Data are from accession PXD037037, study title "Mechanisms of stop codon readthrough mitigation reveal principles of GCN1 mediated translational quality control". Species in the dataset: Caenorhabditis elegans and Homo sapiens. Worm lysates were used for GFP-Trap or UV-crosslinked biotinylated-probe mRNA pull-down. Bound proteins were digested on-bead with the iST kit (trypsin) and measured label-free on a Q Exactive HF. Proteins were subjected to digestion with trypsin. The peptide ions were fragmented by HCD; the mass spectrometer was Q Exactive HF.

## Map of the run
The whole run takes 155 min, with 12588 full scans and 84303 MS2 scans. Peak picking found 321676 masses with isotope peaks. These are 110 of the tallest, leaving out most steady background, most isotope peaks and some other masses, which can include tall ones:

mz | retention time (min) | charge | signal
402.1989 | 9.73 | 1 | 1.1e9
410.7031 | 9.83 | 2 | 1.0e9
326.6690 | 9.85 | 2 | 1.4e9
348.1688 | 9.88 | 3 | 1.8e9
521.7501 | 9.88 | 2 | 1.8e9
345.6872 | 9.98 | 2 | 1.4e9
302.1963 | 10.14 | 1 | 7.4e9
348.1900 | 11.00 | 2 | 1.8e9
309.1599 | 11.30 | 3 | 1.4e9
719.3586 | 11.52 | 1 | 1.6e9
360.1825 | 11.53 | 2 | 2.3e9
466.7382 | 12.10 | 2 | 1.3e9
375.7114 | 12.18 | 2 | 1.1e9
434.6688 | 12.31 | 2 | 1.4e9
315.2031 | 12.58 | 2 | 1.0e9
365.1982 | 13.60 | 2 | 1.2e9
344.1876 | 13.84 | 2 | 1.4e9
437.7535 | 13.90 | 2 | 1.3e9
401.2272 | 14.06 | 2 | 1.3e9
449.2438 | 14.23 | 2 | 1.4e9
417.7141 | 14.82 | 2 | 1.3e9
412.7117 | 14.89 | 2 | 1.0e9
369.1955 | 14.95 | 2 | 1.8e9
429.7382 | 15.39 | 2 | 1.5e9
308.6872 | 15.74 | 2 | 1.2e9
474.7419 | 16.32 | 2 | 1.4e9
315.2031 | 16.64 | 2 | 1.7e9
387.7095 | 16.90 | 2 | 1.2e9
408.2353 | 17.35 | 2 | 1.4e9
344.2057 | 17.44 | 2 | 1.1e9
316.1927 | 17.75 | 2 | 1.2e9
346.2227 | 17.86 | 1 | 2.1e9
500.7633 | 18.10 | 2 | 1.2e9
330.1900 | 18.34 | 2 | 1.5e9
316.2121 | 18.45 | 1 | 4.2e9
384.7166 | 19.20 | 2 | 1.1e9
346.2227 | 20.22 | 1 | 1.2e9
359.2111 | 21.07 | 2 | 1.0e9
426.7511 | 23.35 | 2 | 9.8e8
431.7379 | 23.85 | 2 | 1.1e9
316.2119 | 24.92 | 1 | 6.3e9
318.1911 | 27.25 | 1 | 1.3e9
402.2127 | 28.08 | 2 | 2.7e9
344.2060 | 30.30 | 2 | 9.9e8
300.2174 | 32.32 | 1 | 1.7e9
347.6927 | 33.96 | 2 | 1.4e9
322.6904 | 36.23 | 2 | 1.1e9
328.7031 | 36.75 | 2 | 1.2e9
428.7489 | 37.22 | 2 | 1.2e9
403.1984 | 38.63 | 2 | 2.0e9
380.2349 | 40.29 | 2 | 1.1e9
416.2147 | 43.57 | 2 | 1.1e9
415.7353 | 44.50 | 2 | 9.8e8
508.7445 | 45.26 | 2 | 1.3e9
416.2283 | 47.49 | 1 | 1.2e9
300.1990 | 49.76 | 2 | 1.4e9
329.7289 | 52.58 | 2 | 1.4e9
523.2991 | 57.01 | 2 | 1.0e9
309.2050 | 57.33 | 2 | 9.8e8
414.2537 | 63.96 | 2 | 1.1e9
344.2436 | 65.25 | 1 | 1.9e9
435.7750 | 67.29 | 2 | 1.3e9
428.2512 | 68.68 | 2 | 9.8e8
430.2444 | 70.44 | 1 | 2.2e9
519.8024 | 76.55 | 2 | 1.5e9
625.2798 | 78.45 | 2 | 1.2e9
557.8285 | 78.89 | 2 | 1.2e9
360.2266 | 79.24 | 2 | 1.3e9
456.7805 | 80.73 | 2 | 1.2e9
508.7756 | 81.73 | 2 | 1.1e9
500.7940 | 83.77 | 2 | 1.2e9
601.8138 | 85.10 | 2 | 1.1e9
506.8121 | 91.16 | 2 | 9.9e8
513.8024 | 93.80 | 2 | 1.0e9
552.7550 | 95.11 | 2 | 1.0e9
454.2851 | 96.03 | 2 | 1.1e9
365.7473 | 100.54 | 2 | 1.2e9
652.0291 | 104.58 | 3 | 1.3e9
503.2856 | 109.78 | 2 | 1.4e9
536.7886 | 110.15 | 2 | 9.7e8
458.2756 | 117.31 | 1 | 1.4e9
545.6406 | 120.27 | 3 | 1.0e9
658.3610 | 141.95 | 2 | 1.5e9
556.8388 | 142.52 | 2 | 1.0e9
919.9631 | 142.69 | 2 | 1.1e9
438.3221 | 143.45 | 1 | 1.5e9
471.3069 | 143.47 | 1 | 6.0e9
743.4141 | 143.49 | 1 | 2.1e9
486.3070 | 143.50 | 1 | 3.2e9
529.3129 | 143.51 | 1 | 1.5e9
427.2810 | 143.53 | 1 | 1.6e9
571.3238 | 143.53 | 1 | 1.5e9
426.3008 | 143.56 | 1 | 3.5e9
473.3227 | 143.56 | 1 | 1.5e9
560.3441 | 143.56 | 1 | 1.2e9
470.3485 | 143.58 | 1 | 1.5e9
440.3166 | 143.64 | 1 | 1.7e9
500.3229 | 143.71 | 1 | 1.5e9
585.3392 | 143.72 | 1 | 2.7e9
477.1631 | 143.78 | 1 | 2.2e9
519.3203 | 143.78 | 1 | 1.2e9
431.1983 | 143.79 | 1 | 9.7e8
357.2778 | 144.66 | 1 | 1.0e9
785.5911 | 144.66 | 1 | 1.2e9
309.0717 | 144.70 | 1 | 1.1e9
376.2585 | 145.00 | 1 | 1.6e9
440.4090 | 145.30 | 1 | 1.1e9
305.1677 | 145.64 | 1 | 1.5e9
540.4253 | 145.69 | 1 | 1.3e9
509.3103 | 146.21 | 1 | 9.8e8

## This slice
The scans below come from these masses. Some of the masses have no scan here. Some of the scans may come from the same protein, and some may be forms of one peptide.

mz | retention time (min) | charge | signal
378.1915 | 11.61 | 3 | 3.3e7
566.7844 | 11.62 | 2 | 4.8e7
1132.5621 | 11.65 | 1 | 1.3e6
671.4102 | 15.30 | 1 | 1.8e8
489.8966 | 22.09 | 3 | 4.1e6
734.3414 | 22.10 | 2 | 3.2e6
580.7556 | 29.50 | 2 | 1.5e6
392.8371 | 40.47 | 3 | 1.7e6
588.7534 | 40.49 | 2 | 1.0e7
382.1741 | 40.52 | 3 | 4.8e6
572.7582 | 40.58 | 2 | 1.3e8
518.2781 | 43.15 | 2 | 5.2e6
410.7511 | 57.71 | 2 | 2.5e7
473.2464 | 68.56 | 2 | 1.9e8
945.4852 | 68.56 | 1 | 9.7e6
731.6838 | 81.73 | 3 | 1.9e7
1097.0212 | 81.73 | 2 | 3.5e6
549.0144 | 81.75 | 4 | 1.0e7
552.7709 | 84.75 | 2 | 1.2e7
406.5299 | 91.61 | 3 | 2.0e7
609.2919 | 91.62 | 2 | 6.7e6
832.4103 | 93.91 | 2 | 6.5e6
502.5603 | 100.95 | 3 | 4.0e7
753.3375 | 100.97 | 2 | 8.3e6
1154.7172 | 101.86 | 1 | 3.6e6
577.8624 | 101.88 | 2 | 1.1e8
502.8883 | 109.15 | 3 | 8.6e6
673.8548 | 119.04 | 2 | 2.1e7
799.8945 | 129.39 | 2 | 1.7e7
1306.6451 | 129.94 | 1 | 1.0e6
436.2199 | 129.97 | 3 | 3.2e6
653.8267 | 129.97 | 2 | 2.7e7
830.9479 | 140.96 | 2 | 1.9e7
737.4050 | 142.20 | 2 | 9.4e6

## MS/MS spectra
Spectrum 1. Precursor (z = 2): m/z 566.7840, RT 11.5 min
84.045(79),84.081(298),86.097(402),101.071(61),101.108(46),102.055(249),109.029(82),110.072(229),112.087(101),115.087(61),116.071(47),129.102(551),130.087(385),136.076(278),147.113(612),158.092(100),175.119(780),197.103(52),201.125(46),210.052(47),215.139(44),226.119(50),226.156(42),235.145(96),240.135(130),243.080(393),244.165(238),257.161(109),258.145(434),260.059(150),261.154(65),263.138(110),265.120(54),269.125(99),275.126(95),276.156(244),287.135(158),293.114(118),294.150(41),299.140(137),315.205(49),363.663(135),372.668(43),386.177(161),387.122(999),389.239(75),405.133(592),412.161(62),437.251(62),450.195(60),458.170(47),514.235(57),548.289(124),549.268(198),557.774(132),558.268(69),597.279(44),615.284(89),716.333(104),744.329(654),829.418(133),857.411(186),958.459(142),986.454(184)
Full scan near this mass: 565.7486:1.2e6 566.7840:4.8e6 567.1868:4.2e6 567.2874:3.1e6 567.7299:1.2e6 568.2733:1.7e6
Peak assignments:
147.113	y1 +K
276.156	y2 +E
389.239	y3 +I
386.177	b4
514.235	b5 +Q
615.284	b6 +T
744.329	b7 +E
372.668	b7²⁺
857.411	b8 +I
986.454	b9 +E
129.102	y1-H2O
130.087	y1-NH3
258.145	y2-H2O
197.103	b2-NH3
597.279	b6-H2O
299.140	b6-H2O²⁺
363.663	b7-H2O²⁺
716.333	a7
829.418	a8
958.459	a9
557.774	parent-H2O²⁺
558.268	parent-NH3²⁺
84.045	Imm-E-H2O
84.081	Imm-K-NH3
86.097	Imm-L/I
101.071	Imm-Q
101.108	Imm-K
102.055	Imm-E
112.087	Imm-R-NH3
Call: GRGDQTEIEK
Match confidence: firm
Protein: Chaperonin homolog Hsp-60, mitochondrial (hsp-60, P50140)

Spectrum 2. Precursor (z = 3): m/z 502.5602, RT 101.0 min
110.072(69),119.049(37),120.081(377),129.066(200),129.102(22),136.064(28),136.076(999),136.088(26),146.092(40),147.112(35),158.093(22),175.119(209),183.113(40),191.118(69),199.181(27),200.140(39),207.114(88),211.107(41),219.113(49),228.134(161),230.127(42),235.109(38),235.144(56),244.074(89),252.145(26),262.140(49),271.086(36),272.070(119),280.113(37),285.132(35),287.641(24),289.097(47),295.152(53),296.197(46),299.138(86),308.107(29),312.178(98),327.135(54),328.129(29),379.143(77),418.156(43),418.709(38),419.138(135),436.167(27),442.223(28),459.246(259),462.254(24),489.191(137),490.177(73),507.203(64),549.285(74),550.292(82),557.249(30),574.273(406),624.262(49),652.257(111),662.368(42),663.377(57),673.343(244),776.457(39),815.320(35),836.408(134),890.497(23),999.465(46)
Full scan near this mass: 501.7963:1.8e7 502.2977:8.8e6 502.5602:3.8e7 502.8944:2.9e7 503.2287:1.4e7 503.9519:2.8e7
Peak assignments:
175.119	y1 +R
312.178	y2 +H
459.246	y3 +F
230.127	y3²⁺
574.273	y4 +D
287.641	y4²⁺
673.343	y5 +V
836.408	y6 +Y
418.709	y6²⁺
999.465	y7 +Y
289.097	b2 +QC[Carbamidomethyl]
436.167	b3 +F
507.203	b4 +A
158.093	y1-NH3
295.152	y2-NH3
442.223	y3-NH3
557.249	y4-NH3
271.086	b2-H2O
272.070	b2-NH3
418.156	b3-H2O
419.138	b3-NH3
489.191	b4-H2O
490.177	b4-NH3
652.257	b5-H2O
815.320	b6-H2O
191.118	FA-CO internal
207.114	AY-CO internal
219.113	FA internal
235.109	AY internal
280.113	C[Carbamidomethyl]F-CO internal
299.138	YY-CO internal
308.107	C[Carbamidomethyl]F internal
327.135	YY internal
379.143	C[Carbamidomethyl]FA internal
110.072	Imm-H
120.081	Imm-F
136.076	Imm-Y
Call: QC[Carbamidomethyl]FAYYVDFHR
Match confidence: firm
Protein: Cytochrome oxidase c subunit VIb (cox-6b, Q9BL34)

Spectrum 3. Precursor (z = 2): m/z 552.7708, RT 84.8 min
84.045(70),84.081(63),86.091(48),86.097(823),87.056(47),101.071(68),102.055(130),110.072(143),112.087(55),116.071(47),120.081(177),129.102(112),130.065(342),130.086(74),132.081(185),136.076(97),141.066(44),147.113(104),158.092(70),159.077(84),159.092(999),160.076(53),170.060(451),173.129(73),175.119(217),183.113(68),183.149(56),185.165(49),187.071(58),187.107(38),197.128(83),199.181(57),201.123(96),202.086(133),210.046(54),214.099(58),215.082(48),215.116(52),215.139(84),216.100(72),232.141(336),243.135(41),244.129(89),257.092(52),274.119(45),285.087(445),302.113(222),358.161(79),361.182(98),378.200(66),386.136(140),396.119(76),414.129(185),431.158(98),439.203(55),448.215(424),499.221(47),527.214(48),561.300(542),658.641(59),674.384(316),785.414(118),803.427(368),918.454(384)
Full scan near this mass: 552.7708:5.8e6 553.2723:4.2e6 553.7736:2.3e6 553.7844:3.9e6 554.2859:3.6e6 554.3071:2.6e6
Peak assignments:
175.119	y1 +R
232.141	y2 +G
361.182	y3 +E
448.215	y4 +S
561.300	y5 +L
674.384	y6 +L
803.427	y7 +E
918.454	y8 +D
302.113	b2 +WD
431.158	b3 +E
158.092	y1-NH3
215.116	y2-NH3
216.100	y4-NH3²⁺
785.414	y7-H2O
274.119	a2
159.077	EG-CO internal
173.129	LS-CO internal
183.113	LS-H2O internal
187.071	EG internal
201.123	LS internal
215.139	EL-CO internal
243.135	EL internal
358.161	DEL internal
84.045	Imm-E-H2O
86.097	Imm-L/I
102.055	Imm-E
112.087	Imm-R-NH3
159.092	Imm-W
Call: WDELLSEGR
Match confidence: firm
Protein: Cytochrome oxidase c subunit VIb (cox-6b, Q9BL34)

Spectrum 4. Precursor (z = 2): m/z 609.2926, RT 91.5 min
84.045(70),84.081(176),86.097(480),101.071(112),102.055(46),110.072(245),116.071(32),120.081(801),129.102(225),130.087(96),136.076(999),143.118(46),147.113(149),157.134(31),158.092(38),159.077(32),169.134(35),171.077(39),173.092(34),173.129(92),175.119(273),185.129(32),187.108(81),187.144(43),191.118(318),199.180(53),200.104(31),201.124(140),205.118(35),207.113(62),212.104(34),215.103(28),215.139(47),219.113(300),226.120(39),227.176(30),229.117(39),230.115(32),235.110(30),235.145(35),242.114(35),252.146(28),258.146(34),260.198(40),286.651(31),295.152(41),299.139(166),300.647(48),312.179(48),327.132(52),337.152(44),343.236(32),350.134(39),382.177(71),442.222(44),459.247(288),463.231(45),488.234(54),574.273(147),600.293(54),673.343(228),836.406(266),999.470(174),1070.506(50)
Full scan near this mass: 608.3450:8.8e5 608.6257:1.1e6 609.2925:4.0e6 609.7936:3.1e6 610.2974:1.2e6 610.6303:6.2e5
Relative to scan 2, this peptide measures about 288.09 Da lighter. Recurring here: scan 2's y1, y2, y3, y4, y5, y6 and y7. Shifted by that mass: scan 2's b4 to 219.113 (b2 here).
Peak assignments:
175.119	y1 +R
312.179	y2 +H
459.247	y3 +F
574.273	y4 +D
673.343	y5 +V
836.406	y6 +Y
999.470	y7 +Y
1070.506	y8 +A
219.113	b2 +FA
382.177	b3 +Y
158.092	y1-NH3
295.152	y2-NH3
442.222	y3-NH3
191.118	a2
187.108	VD-CO internal
207.113	AY-CO internal
215.103	VD internal
235.110	AY internal
299.139	YY-CO internal
327.132	YY internal
110.072	Imm-H
120.081	Imm-F
136.076	Imm-Y
Call: FAYYVDFHR
Match confidence: firm
Protein: Cytochrome oxidase c subunit VIb (cox-6b, Q9BL34)

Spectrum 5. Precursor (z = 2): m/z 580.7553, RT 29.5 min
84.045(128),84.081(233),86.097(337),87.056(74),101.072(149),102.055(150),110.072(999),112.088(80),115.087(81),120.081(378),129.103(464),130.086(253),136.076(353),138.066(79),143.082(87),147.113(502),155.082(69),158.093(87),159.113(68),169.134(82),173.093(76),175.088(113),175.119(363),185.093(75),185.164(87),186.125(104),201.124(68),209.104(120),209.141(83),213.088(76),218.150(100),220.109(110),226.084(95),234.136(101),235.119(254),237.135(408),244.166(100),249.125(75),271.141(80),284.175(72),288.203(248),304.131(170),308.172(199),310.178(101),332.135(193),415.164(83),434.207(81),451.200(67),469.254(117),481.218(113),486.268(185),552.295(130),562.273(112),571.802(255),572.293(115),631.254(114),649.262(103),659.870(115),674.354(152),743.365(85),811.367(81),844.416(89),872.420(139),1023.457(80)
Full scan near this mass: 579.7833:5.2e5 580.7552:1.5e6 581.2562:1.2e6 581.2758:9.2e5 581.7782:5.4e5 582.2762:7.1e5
Peak assignments:
147.113	y1 +K
310.178	y2 +Y
811.367	y6
1023.457	y8 +PD
235.119	b2 +HP
649.262	b6
129.103	y1-H2O
130.086	y1-NH3
332.135	b3-H2O
631.254	b6-H2O
415.164	PDW[Oxidation] internal
84.081	Imm-K-NH3
110.072	Imm-H
136.076	Imm-Y
Call: HPDSPDW[Oxidation]YK
Match confidence: good
Protein: Cytochrome oxidase c subunit VIb (cox-6b, Q9BL34)

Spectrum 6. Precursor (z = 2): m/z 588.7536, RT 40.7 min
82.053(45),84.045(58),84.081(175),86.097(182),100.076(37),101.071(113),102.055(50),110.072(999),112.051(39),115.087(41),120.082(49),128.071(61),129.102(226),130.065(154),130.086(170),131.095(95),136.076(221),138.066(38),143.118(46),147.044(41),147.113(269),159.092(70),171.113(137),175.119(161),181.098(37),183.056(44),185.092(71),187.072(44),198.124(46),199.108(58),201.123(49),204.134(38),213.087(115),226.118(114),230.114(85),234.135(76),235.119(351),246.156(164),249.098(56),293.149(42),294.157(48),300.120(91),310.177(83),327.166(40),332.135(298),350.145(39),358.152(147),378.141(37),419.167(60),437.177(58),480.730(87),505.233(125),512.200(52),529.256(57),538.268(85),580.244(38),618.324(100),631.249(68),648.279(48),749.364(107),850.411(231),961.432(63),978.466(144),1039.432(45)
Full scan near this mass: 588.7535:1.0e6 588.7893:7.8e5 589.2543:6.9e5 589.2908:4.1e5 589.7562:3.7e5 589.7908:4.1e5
Relative to scan 5, the neutral mass is about 16.00 Da heavier. Shared peaks include scan 5's b2, y1 and y2. Moved by the same mass: scan 5's y8 to 1039.432.
Peak assignments:
147.113	y1 +K
310.177	y2 +Y
1039.432	y8
235.119	b2 +HP
350.145	b3 +D
437.177	b4 +S
129.102	y1-H2O
130.086	y1-NH3
293.149	y2-NH3
332.135	b3-H2O
419.167	b4-H2O
631.249	b6-H2O
580.244	parent-NH3²⁺
185.092	SP internal
213.087	PD internal
300.120	PDS internal
512.200	PDSPD internal
84.081	Imm-K-NH3
110.072	Imm-H
136.076	Imm-Y
159.092	Imm-W
Call: HPDSPDW[Dioxidation]YK
Match confidence: good
Protein: Cytochrome oxidase c subunit VIb (cox-6b, Q9BL34)

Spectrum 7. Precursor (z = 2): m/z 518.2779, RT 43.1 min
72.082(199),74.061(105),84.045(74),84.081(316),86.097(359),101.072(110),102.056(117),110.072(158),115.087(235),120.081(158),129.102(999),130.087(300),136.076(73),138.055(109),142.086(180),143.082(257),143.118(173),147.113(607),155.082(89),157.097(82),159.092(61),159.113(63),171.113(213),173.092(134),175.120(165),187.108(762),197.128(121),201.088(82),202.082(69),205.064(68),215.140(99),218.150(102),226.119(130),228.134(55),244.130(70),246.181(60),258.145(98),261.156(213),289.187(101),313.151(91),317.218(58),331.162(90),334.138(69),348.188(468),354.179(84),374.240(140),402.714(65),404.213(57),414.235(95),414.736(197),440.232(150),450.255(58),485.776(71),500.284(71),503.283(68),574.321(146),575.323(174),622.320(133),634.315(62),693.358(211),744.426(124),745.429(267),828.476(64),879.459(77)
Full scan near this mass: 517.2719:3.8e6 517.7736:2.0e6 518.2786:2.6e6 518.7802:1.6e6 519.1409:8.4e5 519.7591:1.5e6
Peak assignments:
147.113	y1 +K
218.150	y2 +A
289.187	y3 +A
404.213	y4 +D
622.320	y6 +AF
693.358	y7 +A
879.459	y8 +K[Carboxymethyl]
440.232	y8²⁺
157.097	b2 +GV
414.235	b4 +K[Carboxymethyl]A
130.087	y1-NH3
129.102	a2
334.138	AFD internal
72.082	Imm-V
84.081	Imm-K-NH3
120.081	Imm-F
Call: GVK[Carboxymethyl]AAFDAAK
Match confidence: fair
Protein: Large ribosomal subunit protein eL14 (rpl-14, Q9XVE9), if the peptide is right

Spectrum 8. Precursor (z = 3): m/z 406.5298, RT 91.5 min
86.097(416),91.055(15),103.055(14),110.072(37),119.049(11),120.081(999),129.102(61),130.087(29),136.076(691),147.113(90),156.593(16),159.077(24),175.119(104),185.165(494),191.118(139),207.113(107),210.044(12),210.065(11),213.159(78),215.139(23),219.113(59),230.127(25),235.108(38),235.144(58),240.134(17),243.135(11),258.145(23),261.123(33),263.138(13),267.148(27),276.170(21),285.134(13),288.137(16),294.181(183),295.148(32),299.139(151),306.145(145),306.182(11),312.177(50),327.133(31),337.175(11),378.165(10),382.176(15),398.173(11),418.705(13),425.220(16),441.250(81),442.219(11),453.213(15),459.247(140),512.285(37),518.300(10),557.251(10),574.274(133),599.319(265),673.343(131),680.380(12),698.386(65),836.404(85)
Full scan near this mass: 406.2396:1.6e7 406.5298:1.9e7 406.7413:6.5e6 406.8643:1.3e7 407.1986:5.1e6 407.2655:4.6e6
The same neutral mass as scan 4, in a different charge state and at about the same time. The peaks in common include that scan's b2, b3, y1, y2, y3, y4, y5 and y6.
Peak assignments:
175.119	y1 +R
312.177	y2 +H
156.593	y2²⁺
459.247	y3 +F
230.127	y3²⁺
574.274	y4 +D
673.343	y5 +V
337.175	y5²⁺
836.404	y6 +Y
418.705	y6²⁺
219.113	b2 +FA
382.176	b3 +Y
295.148	y2-NH3
442.219	y3-NH3
557.251	y4-NH3
191.118	a2
207.113	AY-CO internal
235.108	AY internal
235.144	YV-CO internal
263.138	YV internal
285.134	FH internal
299.139	YY-CO internal
327.133	YY internal
378.165	YVD internal
398.173	AYY internal
110.072	Imm-H
120.081	Imm-F
136.076	Imm-Y
Call: FAYYVDFHR
Match confidence: firm
Protein: Cytochrome oxidase c subunit VIb (cox-6b, Q9BL34)

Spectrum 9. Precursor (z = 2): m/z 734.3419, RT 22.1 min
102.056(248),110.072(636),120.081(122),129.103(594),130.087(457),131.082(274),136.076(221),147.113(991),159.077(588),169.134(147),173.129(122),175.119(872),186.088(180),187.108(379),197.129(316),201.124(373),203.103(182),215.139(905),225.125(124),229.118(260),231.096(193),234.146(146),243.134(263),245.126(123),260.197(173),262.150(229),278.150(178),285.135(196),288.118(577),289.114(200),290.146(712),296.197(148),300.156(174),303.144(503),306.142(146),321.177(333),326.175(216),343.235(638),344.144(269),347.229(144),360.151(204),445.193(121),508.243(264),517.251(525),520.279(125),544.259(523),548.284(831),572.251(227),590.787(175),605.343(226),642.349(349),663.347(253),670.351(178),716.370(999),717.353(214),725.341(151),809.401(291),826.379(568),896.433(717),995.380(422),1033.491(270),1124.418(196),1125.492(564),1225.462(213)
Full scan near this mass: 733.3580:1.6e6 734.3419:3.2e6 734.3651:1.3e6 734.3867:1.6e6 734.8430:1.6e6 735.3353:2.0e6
Peak assignments:
147.113	y1 +K
260.197	y2 +L
347.229	y3 +S
809.401	y8
896.433	y9 +S
1033.491	y10 +H
517.251	y10²⁺
590.787	y11²⁺ +F
159.077	b2 +SA
288.118	b3 +E
572.251	b5 +FH
129.103	y1-H2O
130.087	y1-NH3
508.243	y10-H2O²⁺
131.082	a2
725.341	parent-H2O²⁺
289.114	SSN internal
102.056	Imm-E
110.072	Imm-H
120.081	Imm-F
Call: SAEFHSSSNSSSLK
Match confidence: firm
Protein: Protein pad-1 (pad-1, Q9XW10)

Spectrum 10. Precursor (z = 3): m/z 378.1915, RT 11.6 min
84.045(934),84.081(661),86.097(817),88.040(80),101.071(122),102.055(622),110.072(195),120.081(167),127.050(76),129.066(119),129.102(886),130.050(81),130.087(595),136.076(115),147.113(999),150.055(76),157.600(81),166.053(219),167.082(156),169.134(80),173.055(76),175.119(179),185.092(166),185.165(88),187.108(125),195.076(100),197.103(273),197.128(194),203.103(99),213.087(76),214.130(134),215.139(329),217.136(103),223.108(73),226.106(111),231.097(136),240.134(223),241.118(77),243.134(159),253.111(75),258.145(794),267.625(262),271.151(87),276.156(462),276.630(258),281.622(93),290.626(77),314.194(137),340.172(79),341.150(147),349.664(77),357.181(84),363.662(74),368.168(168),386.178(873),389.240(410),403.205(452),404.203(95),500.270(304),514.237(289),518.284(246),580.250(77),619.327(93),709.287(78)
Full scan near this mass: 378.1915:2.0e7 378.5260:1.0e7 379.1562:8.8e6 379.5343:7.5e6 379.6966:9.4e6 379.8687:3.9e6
Same neutral mass as scan 1, at another charge and at about the same time. Recurring here: that scan's b4, b5, y1, y2 and y3.
Peak assignments:
147.113	y1 +K
276.156	y2 +E
389.240	y3 +I
518.284	y4 +E
619.327	y5 +T
214.130	b2 +GR
271.151	b3 +G
386.178	b4 +D
514.237	b5 +Q
129.102	y1-H2O
130.087	y1-NH3
258.145	y2-H2O
500.270	y4-H2O
197.103	b2-NH3
368.168	b4-H2O
363.662	b7-H2O²⁺
173.055	GD internal
203.103	TE-CO internal
213.087	TE-H2O internal
215.139	EI-CO internal
231.097	TE internal
243.134	EI internal
84.045	Imm-E-H2O
84.081	Imm-K-NH3
86.097	Imm-L/I
88.040	Imm-D
101.071	Imm-Q
102.055	Imm-E
Call: GRGDQTEIEK
Match confidence: firm
Protein: Chaperonin homolog Hsp-60, mitochondrial (hsp-60, P50140)

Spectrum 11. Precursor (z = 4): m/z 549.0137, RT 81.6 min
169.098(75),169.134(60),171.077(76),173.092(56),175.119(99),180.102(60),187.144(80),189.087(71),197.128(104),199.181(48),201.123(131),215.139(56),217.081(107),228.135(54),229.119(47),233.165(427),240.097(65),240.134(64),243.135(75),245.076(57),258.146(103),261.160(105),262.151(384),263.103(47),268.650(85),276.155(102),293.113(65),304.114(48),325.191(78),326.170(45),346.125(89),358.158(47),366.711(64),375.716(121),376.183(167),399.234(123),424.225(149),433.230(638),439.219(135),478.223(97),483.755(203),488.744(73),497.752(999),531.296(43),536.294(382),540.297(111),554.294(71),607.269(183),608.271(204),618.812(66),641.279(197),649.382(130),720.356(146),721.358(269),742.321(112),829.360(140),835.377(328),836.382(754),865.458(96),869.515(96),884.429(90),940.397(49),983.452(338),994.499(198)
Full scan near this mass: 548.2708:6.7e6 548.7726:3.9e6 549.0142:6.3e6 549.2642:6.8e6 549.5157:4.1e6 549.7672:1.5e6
Peak assignments:
276.155	y2 +EK
439.219	y3 +Y
641.279	y5 +SD
742.321	y6 +T
829.360	y7 +S
399.234	b3 +RIE
536.294	b4 +H
268.650	b4²⁺
649.382	b5 +I
325.191	b5²⁺
375.716	b6²⁺ +T
865.458	b7 +D
433.230	b7²⁺
994.499	b8 +E
497.752	b8²⁺
554.294	b9²⁺ +I
618.812	b10²⁺ +E
258.146	y2-H2O
940.397	y8-NH3
366.711	b6-H2O²⁺
424.225	b7-H2O²⁺
488.744	b8-H2O²⁺
171.077	ST-H2O internal
187.144	IT-CO internal
189.087	ST internal
197.128	IT-H2O internal
215.139	IT internal
217.081	TD internal
243.135	IE internal
245.076	DE internal
293.113	YE internal
304.114	TSD internal
346.125	TDE internal
358.158	DEI internal
Call: RIEHITDEIEQSTSDYEK
Match confidence: firm
Protein: Chaperonin homolog Hsp-60, mitochondrial (hsp-60, P50140)

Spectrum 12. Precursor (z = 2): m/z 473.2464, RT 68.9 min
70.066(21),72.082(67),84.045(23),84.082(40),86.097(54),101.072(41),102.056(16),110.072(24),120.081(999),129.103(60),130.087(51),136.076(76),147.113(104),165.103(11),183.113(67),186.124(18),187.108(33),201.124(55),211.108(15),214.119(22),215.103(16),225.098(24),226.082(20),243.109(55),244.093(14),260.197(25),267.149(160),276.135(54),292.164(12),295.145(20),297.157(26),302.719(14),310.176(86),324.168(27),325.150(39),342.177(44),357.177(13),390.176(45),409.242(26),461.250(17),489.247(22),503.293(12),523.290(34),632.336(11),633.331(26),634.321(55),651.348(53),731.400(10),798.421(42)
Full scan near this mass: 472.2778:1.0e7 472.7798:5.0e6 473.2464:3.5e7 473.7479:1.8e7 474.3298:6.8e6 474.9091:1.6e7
Peak assignments:
147.113	y1 +K
310.176	y2 +Y
409.242	y3 +V
523.290	y4 +N
651.348	y5 +Q
798.421	y6 +F
295.145	b2 +FF
129.103	y1-H2O
130.087	y1-NH3
292.164	y2-H2O
634.321	y5-NH3
267.149	a2
186.124	NV-CO internal
214.119	NV internal
243.109	QN internal
276.135	FQ internal
342.177	QNV internal
390.176	FQN internal
489.247	FQNV internal
72.082	Imm-V
84.045	Imm-Q-NH3
84.082	Imm-K-NH3
101.072	Imm-Q
120.081	Imm-F
136.076	Imm-Y
Call: FFQNVYK
Match confidence: firm
Protein: Cytochrome oxidase c subunit VIb (cox-6b, Q9BL34)

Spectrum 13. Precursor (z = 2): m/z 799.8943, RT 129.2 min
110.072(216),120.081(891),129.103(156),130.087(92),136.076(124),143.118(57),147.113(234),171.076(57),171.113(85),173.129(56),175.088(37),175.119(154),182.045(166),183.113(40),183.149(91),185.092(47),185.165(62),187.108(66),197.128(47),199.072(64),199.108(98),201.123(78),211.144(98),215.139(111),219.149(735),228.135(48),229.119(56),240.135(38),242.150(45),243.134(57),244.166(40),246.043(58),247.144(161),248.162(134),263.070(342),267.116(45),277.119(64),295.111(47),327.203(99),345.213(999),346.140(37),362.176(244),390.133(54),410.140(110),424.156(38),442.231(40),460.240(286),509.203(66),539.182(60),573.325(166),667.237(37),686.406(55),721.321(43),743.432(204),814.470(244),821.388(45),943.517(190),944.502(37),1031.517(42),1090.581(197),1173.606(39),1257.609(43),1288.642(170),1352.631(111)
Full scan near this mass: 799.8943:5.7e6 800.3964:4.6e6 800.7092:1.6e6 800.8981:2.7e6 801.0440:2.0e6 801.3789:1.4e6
Peak assignments:
147.113	y1 +K
248.162	y2 +T
345.213	y3 +P
460.240	y4 +D
573.325	y5 +I
686.406	y6 +I
743.432	y7 +G
814.470	y8 +A
943.517	y9 +E
1090.581	y10 +F
1352.631	y12 +DM[Oxidation]
247.144	b2 +FV
362.176	b3 +D
509.203	b4 +M[Oxidation]
129.103	y1-H2O
130.087	y1-NH3
327.203	y3-H2O
442.231	y4-H2O
1288.642	y12-CH4SO
721.321	b6-CH4SO
219.149	a2
143.118	GI-CO internal
171.113	GI internal
199.108	PT internal
201.123	ID-CO internal
229.119	ID internal
242.150	AGI internal
263.070	DM[Oxidation] internal
267.116	M[Oxidation]F-CO internal
277.119	FE internal
295.111	M[Oxidation]F internal
410.140	DM[Oxidation]F internal
424.156	M[Oxidation]FE internal
539.182	DM[Oxidation]FE internal
120.081	Imm-F
Call: FVDM[Oxidation]FEAGIIDPTK
Match confidence: firm
Protein: Chaperonin homolog Hsp-60, mitochondrial (hsp-60, P50140)

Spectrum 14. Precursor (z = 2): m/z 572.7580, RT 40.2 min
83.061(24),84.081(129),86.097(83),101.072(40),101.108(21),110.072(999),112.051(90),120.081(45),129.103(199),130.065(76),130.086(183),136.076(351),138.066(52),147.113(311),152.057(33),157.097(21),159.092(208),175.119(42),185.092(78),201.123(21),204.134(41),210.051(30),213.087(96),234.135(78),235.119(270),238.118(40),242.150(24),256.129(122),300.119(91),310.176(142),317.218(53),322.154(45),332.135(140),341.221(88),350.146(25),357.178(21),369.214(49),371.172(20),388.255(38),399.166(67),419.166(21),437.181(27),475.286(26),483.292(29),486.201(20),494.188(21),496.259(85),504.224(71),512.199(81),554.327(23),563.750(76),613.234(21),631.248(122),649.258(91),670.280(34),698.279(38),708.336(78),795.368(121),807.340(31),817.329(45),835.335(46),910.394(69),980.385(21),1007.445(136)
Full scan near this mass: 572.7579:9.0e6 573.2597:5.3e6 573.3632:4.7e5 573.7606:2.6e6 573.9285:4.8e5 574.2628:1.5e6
Relative to scan 5, the neutral mass is about 15.99 Da lighter. The peaks in common include scan 5's b2, b6, y1 and y2. Moved by the same mass: that scan's y6 to 795.368, y8 to 1007.445.
Peak assignments:
147.113	y1 +K
310.176	y2 +Y
496.259	y3 +W
708.336	y5 +PD
795.368	y6 +S
910.394	y7 +D
1007.445	y8 +P
504.224	y8²⁺
235.119	b2 +HP
350.146	b3 +D
437.181	b4 +S
649.258	b6 +PD
835.335	b7 +W
129.103	y1-H2O
130.086	y1-NH3
332.135	b3-H2O
419.166	b4-H2O
631.248	b6-H2O
817.329	b7-H2O
980.385	b8-H2O
322.154	a3
807.340	a7
563.750	parent-H2O²⁺
157.097	SP-CO internal
185.092	SP internal
213.087	PD internal
300.119	PDS internal
399.166	PDW internal
486.201	SPDW internal
512.199	PDSPD internal
698.279	PDSPDW internal
84.081	Imm-K-NH3
101.108	Imm-K
110.072	Imm-H
136.076	Imm-Y
159.092	Imm-W
Call: HPDSPDWYK
Match confidence: firm
Protein: Cytochrome oxidase c subunit VIb (cox-6b, Q9BL34)

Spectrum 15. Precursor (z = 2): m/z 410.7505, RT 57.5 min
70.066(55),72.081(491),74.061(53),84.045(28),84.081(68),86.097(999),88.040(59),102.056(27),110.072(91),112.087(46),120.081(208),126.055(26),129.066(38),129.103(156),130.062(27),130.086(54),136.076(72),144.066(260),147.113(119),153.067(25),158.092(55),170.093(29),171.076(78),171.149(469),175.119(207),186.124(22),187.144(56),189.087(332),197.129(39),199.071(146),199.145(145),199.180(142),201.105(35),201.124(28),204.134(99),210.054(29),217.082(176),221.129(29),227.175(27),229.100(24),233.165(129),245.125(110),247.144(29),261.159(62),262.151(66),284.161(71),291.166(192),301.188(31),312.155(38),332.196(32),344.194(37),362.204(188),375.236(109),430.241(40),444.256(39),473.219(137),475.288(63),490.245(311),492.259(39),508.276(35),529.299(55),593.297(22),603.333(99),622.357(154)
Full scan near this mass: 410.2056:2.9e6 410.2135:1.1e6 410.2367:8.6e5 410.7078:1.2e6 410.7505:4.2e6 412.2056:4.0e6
Peak assignments:
147.113	y1 +K
204.134	y2 +G
291.166	y3 +S
362.204	y4 +A
475.288	y5 +I
622.357	y6 +F
199.145	b2 +VV
129.103	y1-H2O
130.086	y1-NH3
186.124	y2-H2O
344.194	y4-H2O
171.149	a2
233.165	FI-CO internal
247.144	VF internal
261.159	FI internal
332.196	FIA internal
72.081	Imm-V
84.081	Imm-K-NH3
86.097	Imm-L/I
120.081	Imm-F
Call: VVFIASGK
Match confidence: firm
Protein: Large ribosomal subunit protein eL14 (rpl-14, Q9XVE9)

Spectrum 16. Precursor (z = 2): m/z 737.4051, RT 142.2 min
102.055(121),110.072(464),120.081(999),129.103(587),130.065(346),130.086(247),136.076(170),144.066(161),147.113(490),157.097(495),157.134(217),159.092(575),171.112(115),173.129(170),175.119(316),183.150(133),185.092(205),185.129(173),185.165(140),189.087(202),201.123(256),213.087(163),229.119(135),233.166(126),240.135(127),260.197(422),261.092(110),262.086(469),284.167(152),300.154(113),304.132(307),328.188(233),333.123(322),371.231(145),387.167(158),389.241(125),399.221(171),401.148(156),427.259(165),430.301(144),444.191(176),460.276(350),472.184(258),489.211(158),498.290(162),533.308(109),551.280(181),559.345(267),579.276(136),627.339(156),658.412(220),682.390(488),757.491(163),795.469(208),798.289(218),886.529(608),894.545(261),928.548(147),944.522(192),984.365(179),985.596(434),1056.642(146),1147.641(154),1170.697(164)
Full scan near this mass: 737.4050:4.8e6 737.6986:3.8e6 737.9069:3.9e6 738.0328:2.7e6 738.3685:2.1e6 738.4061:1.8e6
Peak assignments:
147.113	y1 +K
260.197	y2 +L
389.241	y3 +E
460.276	y4 +A
559.345	y5 +V
658.412	y6 +V
757.491	y7 +V
886.529	y8 +E
985.596	y9 +V
1056.642	y10 +A
157.097	b2 +GV
304.132	b3 +M[Oxidation]
489.211	b5 +NA
130.086	y1-NH3
371.231	y3-H2O
240.135	b3-CH4SO
401.148	b4-NH3
472.184	b5-NH3
129.103	a2
300.154	AVE internal
328.188	VEV internal
333.123	M[Oxidation]NA internal
427.259	VEVV internal
102.055	Imm-E
Call: GVM[Oxidation]NAVEVVVAELK
Match confidence: firm
Protein: Chaperonin homolog Hsp-60, mitochondrial (hsp-60, P50140)

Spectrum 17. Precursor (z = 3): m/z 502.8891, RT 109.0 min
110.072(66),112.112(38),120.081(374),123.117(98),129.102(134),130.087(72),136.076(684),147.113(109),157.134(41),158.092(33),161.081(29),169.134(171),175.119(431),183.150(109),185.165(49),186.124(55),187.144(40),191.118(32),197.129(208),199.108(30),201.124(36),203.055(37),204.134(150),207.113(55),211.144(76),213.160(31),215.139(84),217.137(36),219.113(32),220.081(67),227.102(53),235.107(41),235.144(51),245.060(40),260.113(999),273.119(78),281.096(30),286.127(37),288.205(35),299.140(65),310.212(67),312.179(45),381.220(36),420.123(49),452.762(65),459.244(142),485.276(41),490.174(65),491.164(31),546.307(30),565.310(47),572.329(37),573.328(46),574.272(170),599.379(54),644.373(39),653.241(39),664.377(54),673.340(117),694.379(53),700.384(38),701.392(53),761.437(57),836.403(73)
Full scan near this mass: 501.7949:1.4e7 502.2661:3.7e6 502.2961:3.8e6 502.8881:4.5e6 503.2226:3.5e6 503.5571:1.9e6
Relative to scan 2, this peptide measures about 0.99 Da heavier. Recurring here: that scan's y1, y2, y3, y4, y5 and y6.
Peak assignments:
175.119	y1 +R
312.179	y2 +H
459.244	y3 +F
574.272	y4 +D
673.340	y5 +V
836.403	y6 +Y
158.092	y1-NH3
420.123	b3-NH3
490.174	b4-H2O
491.164	b4-NH3
653.241	b5-H2O
110.072	Imm-H
120.081	Imm-F
136.076	Imm-Y
Call: Q[Deamidated]C[Carbamidomethyl]FAYYVDFHR
Match confidence: fair
Protein: Cytochrome oxidase c subunit VIb (cox-6b, Q9BL34), if the peptide is right

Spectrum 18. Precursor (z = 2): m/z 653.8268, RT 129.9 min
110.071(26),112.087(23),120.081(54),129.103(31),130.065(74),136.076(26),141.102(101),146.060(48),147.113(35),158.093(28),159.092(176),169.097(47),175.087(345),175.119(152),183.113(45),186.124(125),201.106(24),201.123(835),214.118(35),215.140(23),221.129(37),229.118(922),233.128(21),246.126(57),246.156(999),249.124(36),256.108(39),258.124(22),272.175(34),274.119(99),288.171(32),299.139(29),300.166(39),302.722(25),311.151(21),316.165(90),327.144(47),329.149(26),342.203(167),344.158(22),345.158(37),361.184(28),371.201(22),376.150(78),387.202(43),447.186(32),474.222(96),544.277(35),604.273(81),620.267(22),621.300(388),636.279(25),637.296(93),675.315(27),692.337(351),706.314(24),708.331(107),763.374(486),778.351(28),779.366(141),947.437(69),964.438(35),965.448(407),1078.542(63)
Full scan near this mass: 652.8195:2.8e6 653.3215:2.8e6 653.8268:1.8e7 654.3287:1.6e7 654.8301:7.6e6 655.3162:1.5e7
Peak assignments:
175.119	y1 +R
246.156	y2 +A
361.184	y3 +D
621.300	y5 +PY
311.151	y5²⁺
692.337	y6 +A
763.374	y7 +A
965.448	y8 +W[Oxidation]
229.118	b2 +DL
342.203	b3 +L
544.277	b4 +W[Oxidation]
158.093	y1-NH3
344.158	y3-NH3
604.273	y5-NH3
675.315	y6-NH3
947.437	y8-H2O
474.222	y8-H2O²⁺
201.123	a2
141.102	AP-CO internal
169.097	AP internal
274.119	W[Oxidation]A internal
288.171	LW[Oxidation]-CO internal
316.165	LW[Oxidation] internal
345.158	W[Oxidation]AA internal
376.150	PYD internal
387.202	LW[Oxidation]A internal
447.186	APYD internal
112.087	Imm-R-NH3
136.076	Imm-Y
159.092	Imm-W
Call: DLLW[Oxidation]AAPYDAR
Match confidence: good
Protein: Cytochrome oxidase c subunit VIb (cox-6b, Q9BL34)

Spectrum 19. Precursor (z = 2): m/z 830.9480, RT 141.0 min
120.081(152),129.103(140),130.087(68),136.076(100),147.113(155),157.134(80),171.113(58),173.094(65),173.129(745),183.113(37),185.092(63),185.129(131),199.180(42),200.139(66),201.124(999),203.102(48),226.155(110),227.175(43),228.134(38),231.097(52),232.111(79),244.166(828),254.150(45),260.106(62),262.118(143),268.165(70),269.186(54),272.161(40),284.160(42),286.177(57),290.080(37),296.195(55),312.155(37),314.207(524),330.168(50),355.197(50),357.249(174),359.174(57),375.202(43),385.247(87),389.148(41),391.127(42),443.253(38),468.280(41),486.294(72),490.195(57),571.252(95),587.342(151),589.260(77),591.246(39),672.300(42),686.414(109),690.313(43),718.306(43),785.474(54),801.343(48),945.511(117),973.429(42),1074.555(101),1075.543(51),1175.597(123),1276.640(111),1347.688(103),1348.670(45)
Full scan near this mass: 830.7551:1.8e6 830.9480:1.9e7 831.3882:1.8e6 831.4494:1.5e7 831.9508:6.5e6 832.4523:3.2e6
Peak assignments:
147.113	y1 +K
244.166	y2 +P
357.249	y3 +I
686.414	y6 +VTE
785.474	y7 +V
945.511	y8 +C[Carbamidomethyl]
1276.640	y11 +TTE
1347.688	y12 +A
201.124	b2 +SL
314.207	b3 +L
385.247	b4 +A
486.294	b5 +T
587.342	b6 +T
1074.555	b10
1175.597	b11 +T
129.103	y1-H2O
130.087	y1-NH3
226.155	y2-H2O
183.113	b2-H2O
296.195	b3-H2O
468.280	b5-H2O
173.129	a2
157.134	LA-CO internal
173.094	AT internal
185.092	TT-H2O internal
185.129	LA internal
199.180	LL-CO internal
203.102	TT internal
227.175	LL internal
231.097	TE internal
232.111	C[Carbamidomethyl]V-CO internal
260.106	C[Carbamidomethyl]V internal
268.165	LAT-H2O internal
286.177	LAT internal
290.080	EC[Carbamidomethyl] internal
312.155	VTE-H2O internal
330.168	VTE internal
359.174	C[Carbamidomethyl]VV internal
389.148	EC[Carbamidomethyl]V internal
391.127	TEC[Carbamidomethyl] internal
443.253	VTEI internal
490.195	TEC[Carbamidomethyl]V internal
Call: SLLATTEC[Carbamidomethyl]VVTEIPK
Match confidence: firm
Protein: Chaperonin homolog Hsp-60, mitochondrial (hsp-60, P50140)

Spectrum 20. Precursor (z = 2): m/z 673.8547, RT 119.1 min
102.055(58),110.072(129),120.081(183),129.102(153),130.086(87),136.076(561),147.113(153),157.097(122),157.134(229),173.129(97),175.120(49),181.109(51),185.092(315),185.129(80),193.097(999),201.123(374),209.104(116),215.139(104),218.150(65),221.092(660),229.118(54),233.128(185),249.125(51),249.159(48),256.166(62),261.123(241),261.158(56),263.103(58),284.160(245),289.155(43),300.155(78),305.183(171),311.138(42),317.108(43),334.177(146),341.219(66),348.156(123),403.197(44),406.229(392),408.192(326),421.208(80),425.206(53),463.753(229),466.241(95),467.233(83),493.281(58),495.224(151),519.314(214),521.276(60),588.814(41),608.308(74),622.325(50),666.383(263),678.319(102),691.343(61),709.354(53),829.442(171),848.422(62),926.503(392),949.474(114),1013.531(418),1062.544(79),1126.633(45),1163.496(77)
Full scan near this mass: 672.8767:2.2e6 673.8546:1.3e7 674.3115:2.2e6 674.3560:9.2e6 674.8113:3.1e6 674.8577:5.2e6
Peak assignments:
147.113	y1 +K
218.150	y2 +A
305.183	y3 +S
406.229	y4 +T
519.314	y5 +I
666.383	y6 +F
829.442	y7 +Y
926.503	y8 +P
463.753	y8²⁺
1013.531	y9 +S
221.092	b2 +GY
334.177	b3 +I
421.208	b4 +S
129.102	y1-H2O
130.086	y1-NH3
201.123	y2-NH3
403.197	b4-H2O
193.097	a2
157.097	SP-CO internal
185.092	SP internal
215.139	IT internal
233.128	PY-CO internal
261.123	PY internal
261.158	FI internal
311.138	YF internal
348.156	SPY internal
408.192	PYF internal
495.224	SPYF internal
521.276	PYFI internal
622.325	PYFIT internal
709.354	PYFITS internal
120.081	Imm-F
136.076	Imm-Y
Call: GYISPYFITSAK
Match confidence: firm
Protein: Chaperonin homolog Hsp-60, mitochondrial (hsp-60, P50140)

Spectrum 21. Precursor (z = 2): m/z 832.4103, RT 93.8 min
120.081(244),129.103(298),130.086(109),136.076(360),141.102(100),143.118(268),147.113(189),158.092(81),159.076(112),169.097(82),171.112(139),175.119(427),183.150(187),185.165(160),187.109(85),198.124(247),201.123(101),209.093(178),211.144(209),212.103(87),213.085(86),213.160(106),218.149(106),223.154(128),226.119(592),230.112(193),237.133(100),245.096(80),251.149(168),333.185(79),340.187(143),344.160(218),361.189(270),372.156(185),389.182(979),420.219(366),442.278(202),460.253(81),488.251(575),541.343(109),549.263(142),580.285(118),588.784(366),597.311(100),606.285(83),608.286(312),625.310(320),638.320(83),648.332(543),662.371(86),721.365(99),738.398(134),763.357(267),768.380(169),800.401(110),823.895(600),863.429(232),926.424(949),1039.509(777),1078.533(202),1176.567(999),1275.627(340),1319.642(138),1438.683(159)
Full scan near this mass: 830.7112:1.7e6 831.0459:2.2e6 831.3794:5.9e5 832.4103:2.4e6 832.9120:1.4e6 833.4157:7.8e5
Peak assignments: -
Call: not identified

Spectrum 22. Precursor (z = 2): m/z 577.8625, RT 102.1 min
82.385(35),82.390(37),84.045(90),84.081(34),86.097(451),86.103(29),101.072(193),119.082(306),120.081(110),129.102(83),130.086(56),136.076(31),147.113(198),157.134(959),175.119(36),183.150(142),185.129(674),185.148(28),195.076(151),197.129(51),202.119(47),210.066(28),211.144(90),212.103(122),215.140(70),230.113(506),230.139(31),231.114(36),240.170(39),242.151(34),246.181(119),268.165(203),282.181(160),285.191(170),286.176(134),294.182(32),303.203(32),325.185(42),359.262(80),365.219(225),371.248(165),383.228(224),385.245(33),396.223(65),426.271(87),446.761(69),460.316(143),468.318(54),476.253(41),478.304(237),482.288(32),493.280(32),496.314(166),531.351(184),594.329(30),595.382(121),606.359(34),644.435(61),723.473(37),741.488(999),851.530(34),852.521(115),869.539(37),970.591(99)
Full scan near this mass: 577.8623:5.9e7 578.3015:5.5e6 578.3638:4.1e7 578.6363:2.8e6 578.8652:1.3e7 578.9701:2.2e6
Peak assignments:
147.113	y1 +K
246.181	y2 +V
359.262	y3 +I
460.316	y4 +T
531.351	y5 +A
644.435	y6 +I
741.488	y7 +P
371.248	y7²⁺
869.539	y8 +Q
970.591	y9 +T
185.129	b2 +AL
286.176	b3 +T
129.102	y1-H2O
130.086	y1-NH3
723.473	y7-H2O
851.530	y8-H2O
852.521	y8-NH3
426.271	y8-H2O²⁺
268.165	b3-H2O
396.223	b4-H2O
493.280	b5-H2O
606.359	b6-H2O
157.134	a2
183.150	PI-CO internal
197.129	LT-H2O internal
202.119	TQ-CO internal
211.144	PI internal
212.103	TQ-H2O internal
215.140	LT internal
230.113	TQ internal
282.181	PIA internal
383.228	PIAT internal
385.245	ATIV internal
496.314	PIATI internal
595.382	PIATIV internal
84.045	Imm-Q-NH3
84.081	Imm-K-NH3
86.097	Imm-L/I
101.072	Imm-Q
Call: ALTQPIATIVK
Match confidence: firm
Protein: Chaperonin homolog Hsp-60, mitochondrial (hsp-60, P50140)

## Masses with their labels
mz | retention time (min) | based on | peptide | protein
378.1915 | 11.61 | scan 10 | GRGDQTEIEK | hsp-60
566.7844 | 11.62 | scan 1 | GRGDQTEIEK | hsp-60
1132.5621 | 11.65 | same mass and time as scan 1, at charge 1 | GRGDQTEIEK | hsp-60
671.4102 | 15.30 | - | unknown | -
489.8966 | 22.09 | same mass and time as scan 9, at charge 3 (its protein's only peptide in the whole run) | SAEFHSSSNSSSLK | pad-1 (rests on one peptide)
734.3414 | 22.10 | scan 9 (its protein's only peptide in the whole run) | SAEFHSSSNSSSLK | pad-1 (rests on one peptide)
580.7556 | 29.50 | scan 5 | HPDSPDW[Oxidation]YK | cox-6b
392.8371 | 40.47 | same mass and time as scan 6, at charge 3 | HPDSPDW[Dioxidation]YK | cox-6b
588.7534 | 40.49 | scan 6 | HPDSPDW[Dioxidation]YK | cox-6b
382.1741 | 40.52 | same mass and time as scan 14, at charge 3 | HPDSPDWYK | cox-6b
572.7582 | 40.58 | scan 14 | HPDSPDWYK | cox-6b
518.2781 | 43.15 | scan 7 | GVK[Carboxymethyl]AAFDAAK (uncertain) | rpl-14, if the peptide is right
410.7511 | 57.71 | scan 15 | VVFIASGK | rpl-14
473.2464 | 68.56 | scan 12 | FFQNVYK | cox-6b
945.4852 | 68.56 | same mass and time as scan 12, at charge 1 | FFQNVYK | cox-6b
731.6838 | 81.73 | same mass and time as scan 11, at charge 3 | RIEHITDEIEQSTSDYEK | hsp-60
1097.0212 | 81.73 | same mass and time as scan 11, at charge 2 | RIEHITDEIEQSTSDYEK | hsp-60
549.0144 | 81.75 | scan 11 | RIEHITDEIEQSTSDYEK | hsp-60
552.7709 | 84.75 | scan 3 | WDELLSEGR | cox-6b
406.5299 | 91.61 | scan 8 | FAYYVDFHR | cox-6b
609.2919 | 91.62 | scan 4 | FAYYVDFHR | cox-6b
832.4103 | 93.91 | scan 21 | unknown | -
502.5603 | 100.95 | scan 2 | QC[Carbamidomethyl]FAYYVDFHR | cox-6b
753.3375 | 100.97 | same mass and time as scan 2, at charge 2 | QC[Carbamidomethyl]FAYYVDFHR | cox-6b
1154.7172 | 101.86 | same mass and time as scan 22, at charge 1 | ALTQPIATIVK | hsp-60
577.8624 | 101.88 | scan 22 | ALTQPIATIVK | hsp-60
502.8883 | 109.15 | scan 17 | Q[Deamidated]C[Carbamidomethyl]FAYYVDFHR (uncertain) | cox-6b, if the peptide is right
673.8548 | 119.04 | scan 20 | GYISPYFITSAK | hsp-60
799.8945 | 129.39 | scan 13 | FVDM[Oxidation]FEAGIIDPTK | hsp-60
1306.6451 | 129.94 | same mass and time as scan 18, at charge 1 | DLLW[Oxidation]AAPYDAR | cox-6b
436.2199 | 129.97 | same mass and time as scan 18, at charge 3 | DLLW[Oxidation]AAPYDAR | cox-6b
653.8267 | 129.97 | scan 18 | DLLW[Oxidation]AAPYDAR | cox-6b
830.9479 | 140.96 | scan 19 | SLLATTEC[Carbamidomethyl]VVTEIPK | hsp-60
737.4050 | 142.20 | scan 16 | GVM[Oxidation]NAVEVVVAELK | hsp-60

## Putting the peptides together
- Scans 1, 10, 11, 13, 16, 19, 20 and 22: 7 peptides of Chaperonin homolog Hsp-60, mitochondrial (hsp-60, P50140). These scans cover residues 134-147, 213-224, 351-378, 462-472, 502-515 and 529-543 of its 568 residues.
- Scans 2, 3, 4, 5, 6, 8, 12, 14 and 18: 6 peptides of Cytochrome oxidase c subunit VIb (cox-6b, Q9BL34). These scans cover residues 28-36, 46-56, 65-75, 89-95 and 106-114 of its 121 residues. Scan 17 may belong here too.